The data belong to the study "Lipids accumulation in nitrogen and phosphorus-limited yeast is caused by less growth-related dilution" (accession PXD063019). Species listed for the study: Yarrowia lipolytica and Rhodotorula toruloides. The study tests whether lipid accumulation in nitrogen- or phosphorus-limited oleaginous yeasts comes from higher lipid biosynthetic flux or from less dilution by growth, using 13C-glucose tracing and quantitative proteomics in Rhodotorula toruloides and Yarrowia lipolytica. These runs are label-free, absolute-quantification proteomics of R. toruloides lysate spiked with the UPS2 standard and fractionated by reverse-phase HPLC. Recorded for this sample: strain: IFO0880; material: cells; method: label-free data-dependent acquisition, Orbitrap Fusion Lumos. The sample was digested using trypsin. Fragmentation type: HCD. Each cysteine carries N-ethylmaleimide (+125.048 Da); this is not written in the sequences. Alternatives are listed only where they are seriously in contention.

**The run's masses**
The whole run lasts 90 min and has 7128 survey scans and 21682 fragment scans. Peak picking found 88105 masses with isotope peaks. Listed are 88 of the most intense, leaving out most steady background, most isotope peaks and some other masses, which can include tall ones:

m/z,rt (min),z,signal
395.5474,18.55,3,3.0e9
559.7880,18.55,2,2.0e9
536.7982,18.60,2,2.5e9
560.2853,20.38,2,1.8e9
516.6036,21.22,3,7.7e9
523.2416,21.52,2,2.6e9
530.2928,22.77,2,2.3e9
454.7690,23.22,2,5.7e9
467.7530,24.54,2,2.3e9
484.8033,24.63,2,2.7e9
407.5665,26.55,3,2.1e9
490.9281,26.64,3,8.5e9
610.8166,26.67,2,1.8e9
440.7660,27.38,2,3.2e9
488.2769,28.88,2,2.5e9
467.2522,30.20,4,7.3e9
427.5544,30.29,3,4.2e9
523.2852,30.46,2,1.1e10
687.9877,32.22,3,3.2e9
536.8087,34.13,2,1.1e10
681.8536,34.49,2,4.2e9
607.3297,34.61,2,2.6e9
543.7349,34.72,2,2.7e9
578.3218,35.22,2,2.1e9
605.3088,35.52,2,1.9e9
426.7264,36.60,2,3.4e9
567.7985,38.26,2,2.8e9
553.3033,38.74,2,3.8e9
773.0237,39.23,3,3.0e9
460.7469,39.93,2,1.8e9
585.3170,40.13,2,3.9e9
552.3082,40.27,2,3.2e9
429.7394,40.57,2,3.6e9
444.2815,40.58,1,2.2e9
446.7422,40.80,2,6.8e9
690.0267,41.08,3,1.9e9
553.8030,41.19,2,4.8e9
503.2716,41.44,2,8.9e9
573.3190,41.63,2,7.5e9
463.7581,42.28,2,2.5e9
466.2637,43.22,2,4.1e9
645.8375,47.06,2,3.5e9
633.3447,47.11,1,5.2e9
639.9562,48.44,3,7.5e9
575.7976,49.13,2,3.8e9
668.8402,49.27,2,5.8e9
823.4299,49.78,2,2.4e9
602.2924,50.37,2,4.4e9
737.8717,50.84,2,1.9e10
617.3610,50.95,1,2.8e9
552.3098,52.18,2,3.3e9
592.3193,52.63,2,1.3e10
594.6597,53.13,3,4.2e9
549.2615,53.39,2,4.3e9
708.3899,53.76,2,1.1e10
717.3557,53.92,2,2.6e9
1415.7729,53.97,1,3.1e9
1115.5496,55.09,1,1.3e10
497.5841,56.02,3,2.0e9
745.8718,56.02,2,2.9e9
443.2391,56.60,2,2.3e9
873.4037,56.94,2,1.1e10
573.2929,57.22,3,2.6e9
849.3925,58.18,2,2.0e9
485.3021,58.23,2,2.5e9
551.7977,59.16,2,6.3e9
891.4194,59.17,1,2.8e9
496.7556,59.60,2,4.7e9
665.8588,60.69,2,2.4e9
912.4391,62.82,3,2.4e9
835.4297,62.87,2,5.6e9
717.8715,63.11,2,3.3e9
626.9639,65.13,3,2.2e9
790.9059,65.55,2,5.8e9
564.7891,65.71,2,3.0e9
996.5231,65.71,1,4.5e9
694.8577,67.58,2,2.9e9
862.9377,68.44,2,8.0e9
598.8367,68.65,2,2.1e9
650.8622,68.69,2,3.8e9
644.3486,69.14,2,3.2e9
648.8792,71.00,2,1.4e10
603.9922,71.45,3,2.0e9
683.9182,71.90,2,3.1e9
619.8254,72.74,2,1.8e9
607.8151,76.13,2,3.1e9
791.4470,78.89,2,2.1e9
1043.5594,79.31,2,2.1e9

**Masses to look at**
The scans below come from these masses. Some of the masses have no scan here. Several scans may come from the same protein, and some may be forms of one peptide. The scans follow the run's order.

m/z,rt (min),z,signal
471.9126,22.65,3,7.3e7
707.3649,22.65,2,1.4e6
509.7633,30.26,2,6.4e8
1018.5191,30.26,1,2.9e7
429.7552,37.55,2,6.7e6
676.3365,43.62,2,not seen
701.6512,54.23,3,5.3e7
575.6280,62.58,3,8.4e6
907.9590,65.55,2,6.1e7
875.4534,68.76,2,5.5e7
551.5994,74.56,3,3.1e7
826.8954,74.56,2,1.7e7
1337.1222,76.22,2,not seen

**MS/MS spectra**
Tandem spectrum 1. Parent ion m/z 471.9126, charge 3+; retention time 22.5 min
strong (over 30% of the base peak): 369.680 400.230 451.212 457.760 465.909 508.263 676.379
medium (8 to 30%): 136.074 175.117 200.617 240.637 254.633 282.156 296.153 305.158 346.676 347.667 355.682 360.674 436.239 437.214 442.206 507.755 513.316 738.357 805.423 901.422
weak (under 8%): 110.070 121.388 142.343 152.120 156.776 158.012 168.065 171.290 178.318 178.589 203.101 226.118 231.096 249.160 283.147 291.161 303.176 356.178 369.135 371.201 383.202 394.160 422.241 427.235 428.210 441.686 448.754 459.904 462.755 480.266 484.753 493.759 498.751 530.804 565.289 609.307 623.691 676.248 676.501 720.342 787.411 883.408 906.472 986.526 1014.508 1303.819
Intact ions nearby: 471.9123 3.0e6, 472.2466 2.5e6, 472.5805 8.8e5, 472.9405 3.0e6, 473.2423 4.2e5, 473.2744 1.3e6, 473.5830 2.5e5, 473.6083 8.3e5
Rank 1: VRDHTEYLPQR 0.99
Protein: RNB domain-containing protein (FGENESH: predicted gene_3.87, A0A0K3CB78)
Fragment matches: [(110.070, "imm. H"), (136.074, "imm. Y"), (175.117, "y1"), (200.617, "y3++"), (203.101, "internal TE-CO"), (226.118, "internal PQ"), (231.096, "internal TE"), (254.633, "b4++"), (296.153, "b5-H2O++"), (303.176, "y2"), (305.158, "b5++"), (360.674, "b6-H2O++"), (369.680, "b6++"), (371.201, "b3"), (383.202, "y3-NH3"), (394.160, "internal TEY"), (400.230, "y3"), (442.206, "b7-H2O++"), (451.212, "b7++"), (465.909, "p-H2O+++"), (480.266, "a4"), (498.751, "b8-H2O++"), (507.755, "b8++"), (508.263, "b4"), (513.316, "y4"), (609.307, "b5"), (676.379, "y5"), (720.342, "b6-H2O"), (738.357, "b6"), (787.411, "y6-H2O"), (805.423, "y6"), (883.408, "b7-H2O"), (901.422, "b7"), (906.472, "y7"), (1014.508, "b8")]

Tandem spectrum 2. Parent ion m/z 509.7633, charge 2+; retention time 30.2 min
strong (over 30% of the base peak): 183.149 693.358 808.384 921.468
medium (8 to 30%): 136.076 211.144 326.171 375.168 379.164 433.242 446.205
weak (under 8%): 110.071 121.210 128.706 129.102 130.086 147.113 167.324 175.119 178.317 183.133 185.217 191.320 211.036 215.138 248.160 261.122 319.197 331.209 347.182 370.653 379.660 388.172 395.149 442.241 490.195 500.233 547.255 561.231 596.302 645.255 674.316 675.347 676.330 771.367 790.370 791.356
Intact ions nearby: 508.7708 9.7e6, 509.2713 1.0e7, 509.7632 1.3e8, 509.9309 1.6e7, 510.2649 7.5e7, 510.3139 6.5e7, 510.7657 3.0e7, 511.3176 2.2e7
Rank 1: PIDPYNATK 0.99
Protein: BY PROTMAP: gi|472581495|gb|EMS19229.1| C-3 sterol dehydrogenase [Rhodosporidium toruloides NP11] gi|647397053|emb|CDR39821.1| RHTO0S04e10154g1_1 [Rhodosporidium toruloides] (FGENESH: predicted gene_1.414, A0A0K3C6T5)
Fragment matches: [(129.102, "y1-H2O"), (130.086, "y1-NH3"), (136.076, "imm. Y"), (147.113, "y1"), (183.149, "a2"), (211.144, "b2"), (248.160, "y2"), (261.122, "internal PY"), (319.197, "y3"), (326.171, "b3"), (347.182, "y6++"), (375.168, "internal PYN"), (433.242, "y4"), (446.205, "internal PYNA"), (490.195, "internal DPYN"), (547.255, "internal PYNAT"), (596.302, "y5"), (675.347, "y6-H2O"), (676.330, "y6-NH3"), (693.358, "y6"), (771.367, "b7"), (790.370, "y7-H2O"), (791.356, "y7-NH3"), (808.384, "y7"), (921.468, "y8")]

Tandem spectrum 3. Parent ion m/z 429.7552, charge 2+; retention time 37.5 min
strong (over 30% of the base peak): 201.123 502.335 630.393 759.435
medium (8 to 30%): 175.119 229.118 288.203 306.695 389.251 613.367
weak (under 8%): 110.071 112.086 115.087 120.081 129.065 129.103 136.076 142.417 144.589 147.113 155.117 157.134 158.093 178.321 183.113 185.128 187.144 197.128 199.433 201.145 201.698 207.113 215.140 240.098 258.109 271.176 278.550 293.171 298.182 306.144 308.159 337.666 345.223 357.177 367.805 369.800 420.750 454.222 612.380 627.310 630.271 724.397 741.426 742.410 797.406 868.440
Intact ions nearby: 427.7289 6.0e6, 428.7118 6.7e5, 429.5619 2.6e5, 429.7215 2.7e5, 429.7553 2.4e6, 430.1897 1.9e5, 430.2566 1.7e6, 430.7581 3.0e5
Rank 1: IDQIITR 0.20; alternatively LDQLLTR 0.20
Protein: RHTO0S08e03290g2_1 (RHTO0S_08e03290g, A0A061B9K2), if the peptide is right
Fragment matches, assuming the first: [(112.086, "imm. R-NH3"), (158.093, "y1-NH3"), (175.119, "y1"), (187.144, "internal IT-CO"), (197.128, "internal IT-H2O"), (201.123, "a2"), (215.140, "internal IT"), (229.118, "b2"), (306.695, "y5-H2O++"), (357.177, "b3"), (389.251, "y3"), (420.750, "p-H2O++"), (502.335, "y4"), (612.380, "y5-H2O"), (613.367, "y5-NH3"), (630.393, "y5")]

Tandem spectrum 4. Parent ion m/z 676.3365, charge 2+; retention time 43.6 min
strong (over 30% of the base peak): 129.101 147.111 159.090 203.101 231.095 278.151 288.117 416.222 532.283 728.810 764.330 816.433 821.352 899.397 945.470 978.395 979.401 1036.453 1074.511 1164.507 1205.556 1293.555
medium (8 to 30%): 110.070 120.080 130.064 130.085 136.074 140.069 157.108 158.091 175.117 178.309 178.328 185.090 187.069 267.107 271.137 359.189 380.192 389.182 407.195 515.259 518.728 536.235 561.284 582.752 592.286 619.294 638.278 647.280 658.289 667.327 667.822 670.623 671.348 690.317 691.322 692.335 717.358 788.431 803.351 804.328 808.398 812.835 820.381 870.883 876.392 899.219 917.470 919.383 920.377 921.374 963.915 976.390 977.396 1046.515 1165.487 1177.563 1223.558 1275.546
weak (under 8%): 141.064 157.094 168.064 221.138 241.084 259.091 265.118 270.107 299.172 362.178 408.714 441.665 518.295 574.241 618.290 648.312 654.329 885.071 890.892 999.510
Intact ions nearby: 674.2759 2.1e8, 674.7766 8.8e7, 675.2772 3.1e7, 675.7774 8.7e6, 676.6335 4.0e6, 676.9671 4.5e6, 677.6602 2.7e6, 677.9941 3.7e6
Rank 1: RLFDQGVEEMK 0.99
Protein: tRNA dimethylallyltransferase (FGENESH: predicted gene_17.75, A0A0K3CVM4)
Fragment matches: [(120.080, "imm. F"), (129.101, "y1-H2O"), (130.085, "y1-NH3"), (147.111, "y1"), (278.151, "y2"), (359.189, "b6++"), (389.182, "y3-H2O"), (407.195, "y3"), (408.714, "b7++"), (515.259, "b4-NH3"), (532.283, "b4"), (536.235, "y4"), (667.327, "p-H2O++"), (667.822, "p-NH3++"), (692.335, "y6"), (717.358, "b6"), (788.431, "a7"), (803.351, "y7-NH3"), (816.433, "b7"), (820.381, "y7"), (945.470, "b8"), (1046.515, "a9"), (1074.511, "b9"), (1177.563, "y10-H2O"), (1205.556, "b10")]

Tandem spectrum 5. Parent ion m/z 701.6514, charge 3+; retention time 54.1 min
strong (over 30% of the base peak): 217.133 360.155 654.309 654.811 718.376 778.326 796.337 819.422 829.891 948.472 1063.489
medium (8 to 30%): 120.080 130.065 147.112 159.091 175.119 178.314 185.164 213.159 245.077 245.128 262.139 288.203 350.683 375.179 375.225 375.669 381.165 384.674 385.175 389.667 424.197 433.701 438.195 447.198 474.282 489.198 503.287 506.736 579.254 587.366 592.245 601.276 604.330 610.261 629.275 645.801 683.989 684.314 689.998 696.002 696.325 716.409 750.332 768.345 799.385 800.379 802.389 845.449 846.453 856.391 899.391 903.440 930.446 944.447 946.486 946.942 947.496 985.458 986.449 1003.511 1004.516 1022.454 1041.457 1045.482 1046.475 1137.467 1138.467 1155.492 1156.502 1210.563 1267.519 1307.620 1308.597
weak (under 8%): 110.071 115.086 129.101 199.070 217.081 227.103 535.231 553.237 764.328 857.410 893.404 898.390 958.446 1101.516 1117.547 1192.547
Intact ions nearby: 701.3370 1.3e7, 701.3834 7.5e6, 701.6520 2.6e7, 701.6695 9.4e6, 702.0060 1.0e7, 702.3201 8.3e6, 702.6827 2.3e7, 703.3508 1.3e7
Rank 1: ESAQHGWPFDETNTQIDK 0.99
Protein: RNB domain-containing protein (FGENESH: predicted gene_3.87, A0A0K3CB78)
Fragment matches: [(110.071, "imm. H"), (120.080, "imm. F"), (129.101, "y1-H2O"), (147.112, "y1"), (159.091, "imm. W"), (199.070, "b2-H2O"), (217.081, "b2"), (217.133, "internal PF-CO"), (245.077, "internal DE"), (245.128, "internal PF"), (262.139, "y2"), (350.683, "y6-H2O++"), (360.155, "internal PFD"), (375.225, "y3"), (381.165, "internal HGW"), (389.667, "b7-H2O++"), (424.197, "internal SAQH"), (438.195, "b8-H2O++"), (447.198, "b8++"), (489.198, "internal PFDE"), (503.287, "y4"), (535.231, "b5-H2O"), (553.237, "b5"), (592.245, "b6-H2O"), (604.330, "y5"), (610.261, "b6"), (645.801, "y11-NH3++"), (654.309, "y11++"), (654.811, "y11++ iso1"), (718.376, "y6"), (768.345, "a7"), (778.326, "b7-H2O"), (796.337, "b7"), (802.389, "y7-NH3"), (819.422, "y7"), (893.404, "b8"), (930.446, "y8-H2O"), (948.472, "y8"), (1022.454, "b9-H2O"), (1045.482, "y9-H2O"), (1046.475, "y9-NH3"), (1063.489, "y9"), (1137.467, "b10-H2O"), (1138.467, "b10-NH3"), (1155.492, "b10"), (1156.502, "b10 iso1"), (1192.547, "y10-H2O"), (1210.563, "y10"), (1267.519, "b11-NH3"), (1307.620, "y11")]

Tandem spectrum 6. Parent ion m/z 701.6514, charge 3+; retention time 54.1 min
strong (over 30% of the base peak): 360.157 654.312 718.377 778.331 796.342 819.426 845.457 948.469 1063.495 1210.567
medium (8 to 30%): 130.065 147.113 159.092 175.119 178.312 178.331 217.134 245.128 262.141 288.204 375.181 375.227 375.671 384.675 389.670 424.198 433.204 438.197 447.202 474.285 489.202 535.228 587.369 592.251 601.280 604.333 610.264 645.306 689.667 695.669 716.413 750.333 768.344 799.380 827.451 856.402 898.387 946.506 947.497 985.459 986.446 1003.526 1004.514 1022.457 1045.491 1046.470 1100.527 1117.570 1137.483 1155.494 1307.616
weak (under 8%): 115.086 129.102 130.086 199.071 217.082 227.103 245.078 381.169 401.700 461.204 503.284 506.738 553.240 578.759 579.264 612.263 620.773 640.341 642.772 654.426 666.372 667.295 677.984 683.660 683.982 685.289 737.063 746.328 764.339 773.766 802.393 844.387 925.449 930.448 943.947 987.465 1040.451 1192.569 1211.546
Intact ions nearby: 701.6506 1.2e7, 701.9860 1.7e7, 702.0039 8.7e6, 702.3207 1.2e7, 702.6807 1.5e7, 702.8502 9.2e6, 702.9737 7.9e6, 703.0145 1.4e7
The same precursor as scan 5 and at about the same time. Shared peaks include that scan's y5, y6, y7, y8, y9, y10, y11 and y11++.
Rank 1: ESAQHGWPFDETNTQIDK 0.99
Protein: RNB domain-containing protein (FGENESH: predicted gene_3.87, A0A0K3CB78)
Fragment matches: [(129.102, "y1-H2O"), (130.086, "y1-NH3"), (147.113, "y1"), (159.092, "imm. W"), (199.071, "b2-H2O"), (217.082, "b2"), (217.134, "internal PF-CO"), (245.078, "internal DE"), (245.128, "internal PF"), (262.141, "y2"), (360.157, "internal PFD"), (375.227, "y3"), (381.169, "internal HGW"), (389.670, "b7-H2O++"), (401.700, "y7-NH3++"), (424.198, "internal SAQH"), (438.197, "b8-H2O++"), (447.202, "b8++"), (489.202, "internal PFDE"), (503.284, "y4"), (535.228, "b5-H2O"), (553.240, "b5"), (592.251, "b6-H2O"), (604.333, "y5"), (610.264, "b6"), (642.772, "b11++"), (645.306, "y11-H2O++"), (654.312, "y11++"), (718.377, "y6"), (768.344, "a7"), (778.331, "b7-H2O"), (796.342, "b7"), (802.393, "y7-NH3"), (819.426, "y7"), (844.387, "y14++"), (930.448, "y8-H2O"), (943.947, "y16++"), (948.469, "y8"), (987.465, "y17++"), (1022.457, "b9-H2O"), (1045.491, "y9-H2O"), (1046.470, "y9-NH3"), (1063.495, "y9"), (1137.483, "b10-H2O"), (1155.494, "b10"), (1192.569, "y10-H2O"), (1210.567, "y10"), (1307.616, "y11")]

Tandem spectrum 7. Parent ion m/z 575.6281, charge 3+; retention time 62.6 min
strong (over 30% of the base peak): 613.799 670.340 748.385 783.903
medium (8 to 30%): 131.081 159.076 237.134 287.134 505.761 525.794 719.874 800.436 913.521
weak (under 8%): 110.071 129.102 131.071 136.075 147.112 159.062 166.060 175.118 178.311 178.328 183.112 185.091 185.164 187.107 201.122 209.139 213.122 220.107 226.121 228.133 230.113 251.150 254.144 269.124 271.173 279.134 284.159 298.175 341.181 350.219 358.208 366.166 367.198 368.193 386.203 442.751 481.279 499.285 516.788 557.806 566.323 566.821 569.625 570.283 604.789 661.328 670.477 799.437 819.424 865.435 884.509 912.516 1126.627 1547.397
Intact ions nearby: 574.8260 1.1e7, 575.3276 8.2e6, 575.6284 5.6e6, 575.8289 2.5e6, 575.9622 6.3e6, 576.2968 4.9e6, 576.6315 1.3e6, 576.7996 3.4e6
Rank 1: SAAGVLSEGAFGEAFRR 0.99
Protein: GTP binding protein (AAT19DRAFT_13351, A0A2T0AE97)
Fragment matches: [(131.081, "a2"), (159.076, "b2"), (175.118, "y1"), (183.112, "internal LS-H2O"), (201.122, "internal LS"), (228.133, "internal AGV"), (230.113, "b3"), (269.124, "b4-H2O"), (287.134, "b4"), (358.208, "a5"), (386.203, "b5"), (481.279, "b6-H2O"), (499.285, "b6"), (505.761, "y9++"), (569.625, "p-H2O+++"), (570.283, "y10++"), (604.789, "y11-H2O++"), (613.799, "y11++"), (670.340, "y12++"), (719.874, "y13++"), (748.385, "y14++"), (783.903, "y15++"), (819.424, "y16++"), (865.435, "y7-NH3")]

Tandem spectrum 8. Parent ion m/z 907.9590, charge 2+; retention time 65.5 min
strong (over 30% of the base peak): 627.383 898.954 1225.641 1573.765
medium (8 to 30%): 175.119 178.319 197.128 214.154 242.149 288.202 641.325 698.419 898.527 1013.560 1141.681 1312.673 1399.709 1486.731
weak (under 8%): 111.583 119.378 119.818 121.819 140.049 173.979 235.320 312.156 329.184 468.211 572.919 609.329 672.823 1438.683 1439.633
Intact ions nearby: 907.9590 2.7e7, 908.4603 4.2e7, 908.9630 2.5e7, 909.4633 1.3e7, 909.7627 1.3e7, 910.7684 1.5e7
Rank 1: QLSSSSPDDSLAPLEIR 0.99
Protein: BY PROTMAP: gi|472582000|gb|EMS19708.1| sister chromatid cohesion protein [Rhodosporidium toruloides NP11] (FGENESH: predicted gene_1.826, A0A0K3C907)
Fragment matches: [(175.119, "y1"), (214.154, "a2"), (242.149, "b2"), (288.202, "y2"), (312.156, "b3-NH3"), (329.184, "b3"), (627.383, "y5"), (698.419, "y6"), (898.527, "y8"), (898.954, "p-H2O++"), (1013.560, "y9"), (1225.641, "y11"), (1312.673, "y12"), (1399.709, "y13"), (1486.731, "y14"), (1573.765, "y15")]

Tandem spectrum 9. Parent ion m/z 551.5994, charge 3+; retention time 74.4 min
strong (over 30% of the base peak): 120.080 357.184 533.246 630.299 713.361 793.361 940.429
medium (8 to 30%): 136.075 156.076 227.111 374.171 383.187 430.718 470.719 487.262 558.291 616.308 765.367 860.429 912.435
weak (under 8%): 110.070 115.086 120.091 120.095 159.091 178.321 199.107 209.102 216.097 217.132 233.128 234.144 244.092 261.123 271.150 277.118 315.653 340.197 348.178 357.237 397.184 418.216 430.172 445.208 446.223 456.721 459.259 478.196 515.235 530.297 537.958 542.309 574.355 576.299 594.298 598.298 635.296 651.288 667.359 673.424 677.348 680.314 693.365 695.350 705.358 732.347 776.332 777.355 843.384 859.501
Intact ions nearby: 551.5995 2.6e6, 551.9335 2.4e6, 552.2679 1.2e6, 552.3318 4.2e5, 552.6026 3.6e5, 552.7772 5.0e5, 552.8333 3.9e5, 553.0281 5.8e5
Rank 1: NRFDPYFPEFIAH 0.99
Protein: BY PROTMAP: gi|472581495|gb|EMS19229.1| C-3 sterol dehydrogenase [Rhodosporidium toruloides NP11] gi|647397053|emb|CDR39821.1| RHTO0S04e10154g1_1 [Rhodosporidium toruloides] (FGENESH: predicted gene_1.414, A0A0K3C6T5)
Fragment matches: [(110.070, "imm. H"), (120.080, "imm. F"), (136.075, "imm. Y"), (156.076, "y1"), (209.102, "y2-H2O"), (227.111, "y2"), (233.128, "internal PY-CO"), (261.123, "internal PY"), (271.150, "b2"), (277.118, "internal EF"), (315.653, "b5++"), (340.197, "y3"), (348.178, "y6-H2O++"), (357.184, "y6++"), (374.171, "internal FPE"), (397.184, "b6++"), (418.216, "b3"), (430.718, "y7++"), (470.719, "b7++"), (487.262, "y4"), (515.235, "b4-H2O"), (533.246, "b4"), (558.291, "internal PEFIA"), (598.298, "y5-H2O"), (616.308, "y5"), (630.299, "b5"), (695.350, "y6-H2O"), (713.361, "y6"), (765.367, "a6"), (776.332, "b6-NH3"), (793.361, "b6"), (860.429, "y7"), (912.435, "a7"), (940.429, "b7")]

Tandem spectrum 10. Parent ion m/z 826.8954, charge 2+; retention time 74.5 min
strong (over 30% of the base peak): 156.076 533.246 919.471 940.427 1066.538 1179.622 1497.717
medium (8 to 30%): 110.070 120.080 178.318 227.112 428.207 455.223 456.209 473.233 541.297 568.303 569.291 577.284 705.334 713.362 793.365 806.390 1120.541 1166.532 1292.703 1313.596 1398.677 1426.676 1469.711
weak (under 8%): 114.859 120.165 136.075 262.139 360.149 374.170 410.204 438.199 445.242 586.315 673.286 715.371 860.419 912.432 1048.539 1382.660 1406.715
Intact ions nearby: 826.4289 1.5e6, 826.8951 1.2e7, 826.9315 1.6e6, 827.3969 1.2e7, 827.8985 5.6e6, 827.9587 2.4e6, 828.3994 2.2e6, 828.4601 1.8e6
Same neutral mass as scan 9, in a different charge state and at about the same time. Shared peaks include scan 9's b4, b6, b7, y1, y2, y6 and y7.
Rank 1: NRFDPYFPEFIAH 0.99
Protein: BY PROTMAP: gi|472581495|gb|EMS19229.1| C-3 sterol dehydrogenase [Rhodosporidium toruloides NP11] gi|647397053|emb|CDR39821.1| RHTO0S04e10154g1_1 [Rhodosporidium toruloides] (FGENESH: predicted gene_1.414, A0A0K3C6T5)
Fragment matches: [(110.070, "imm. H"), (120.080, "imm. F"), (136.075, "imm. Y"), (156.076, "y1"), (227.112, "y2"), (374.170, "internal FPE"), (533.246, "b4"), (705.334, "b11-NH3++"), (713.362, "y6"), (793.365, "b6"), (860.419, "y7"), (912.432, "a7"), (940.427, "b7"), (1120.541, "y9"), (1166.532, "b9"), (1313.596, "b10"), (1382.660, "y11"), (1398.677, "a11"), (1426.676, "b11"), (1469.711, "a12"), (1497.717, "b12")]

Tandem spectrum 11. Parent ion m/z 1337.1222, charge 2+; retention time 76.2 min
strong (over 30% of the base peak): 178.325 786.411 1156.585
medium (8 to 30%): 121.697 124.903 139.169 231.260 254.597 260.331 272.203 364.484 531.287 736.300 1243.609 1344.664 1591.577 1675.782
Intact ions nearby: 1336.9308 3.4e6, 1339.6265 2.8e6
Rank 1: TICCTILDSETSPTATPASPSATR 0.90
Protein: Translation initiation factor eIF2B subunit epsilon (FGENESH: predicted gene_17.104, A0A0K3CS94)
Fragment matches: [(531.287, "y5"), (786.411, "y8"), (1156.585, "y12"), (1243.609, "y13"), (1344.664, "y14"), (1675.782, "y17")]

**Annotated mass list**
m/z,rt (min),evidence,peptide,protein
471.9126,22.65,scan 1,VRDHTEYLPQR,RNB domain-containing protein (A0A0K3CB78)
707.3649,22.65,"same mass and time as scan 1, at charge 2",VRDHTEYLPQR,RNB domain-containing protein (A0A0K3CB78)
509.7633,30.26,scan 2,PIDPYNATK,BY PROTMAP: gi|472581495|gb|EMS19229.1| C-3 sterol dehydrogenase [Rhodosporidium toruloides NP11] gi|647397053|emb|CDR39821.1| RHTO0S04e10154g1_1 [Rhodosporidium toruloides] (A0A0K3C6T5)
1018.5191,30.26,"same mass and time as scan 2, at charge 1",PIDPYNATK,BY PROTMAP: gi|472581495|gb|EMS19229.1| C-3 sterol dehydrogenase [Rhodosporidium toruloides NP11] gi|647397053|emb|CDR39821.1| RHTO0S04e10154g1_1 [Rhodosporidium toruloides] (A0A0K3C6T5)
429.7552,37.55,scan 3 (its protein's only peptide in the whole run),IDQIITR (only a guess),"RHTO0S08e03290g2_1 (A0A061B9K2), if the peptide is right (rests on one peptide)"
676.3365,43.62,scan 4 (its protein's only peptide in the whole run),RLFDQGVEEMK,tRNA dimethylallyltransferase (A0A0K3CVM4) (rests on one peptide)
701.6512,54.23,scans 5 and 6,ESAQHGWPFDETNTQIDK,RNB domain-containing protein (A0A0K3CB78)
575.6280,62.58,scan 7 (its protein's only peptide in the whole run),SAAGVLSEGAFGEAFRR,GTP binding protein (A0A2T0AE97) (rests on one peptide)
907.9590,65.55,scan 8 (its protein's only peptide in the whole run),QLSSSSPDDSLAPLEIR,BY PROTMAP: gi|472582000|gb|EMS19708.1| sister chromatid cohesion protein [Rhodosporidium toruloides NP11] (A0A0K3C907) (rests on one peptide)
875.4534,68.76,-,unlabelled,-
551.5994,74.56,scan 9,NRFDPYFPEFIAH,BY PROTMAP: gi|472581495|gb|EMS19229.1| C-3 sterol dehydrogenase [Rhodosporidium toruloides NP11] gi|647397053|emb|CDR39821.1| RHTO0S04e10154g1_1 [Rhodosporidium toruloides] (A0A0K3C6T5)
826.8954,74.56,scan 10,NRFDPYFPEFIAH,BY PROTMAP: gi|472581495|gb|EMS19229.1| C-3 sterol dehydrogenase [Rhodosporidium toruloides NP11] gi|647397053|emb|CDR39821.1| RHTO0S04e10154g1_1 [Rhodosporidium toruloides] (A0A0K3C6T5)
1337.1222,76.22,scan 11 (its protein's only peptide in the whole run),TICCTILDSETSPTATPASPSATR,Translation initiation factor eIF2B subunit epsilon (A0A0K3CS94) (rests on one peptide)

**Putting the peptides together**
- Scans 1, 5 and 6: 2 peptides of RNB domain-containing protein (FGENESH: predicted gene_3.87, A0A0K3CB78). These scans cover residues 515-532 and 665-675 of its 1128 residues.
- Scans 2, 9 and 10: 2 peptides of BY PROTMAP: gi|472581495|gb|EMS19229.1| C-3 sterol dehydrogenase [Rhodosporidium toruloides NP11] gi|647397053|emb|CDR39821.1| RHTO0S04e10154g1_1 [Rhodosporidium toruloides] (FGENESH: predicted gene_1.414, A0A0K3C6T5). These scans cover residues 144-152 and 290-302 of its 440 residues.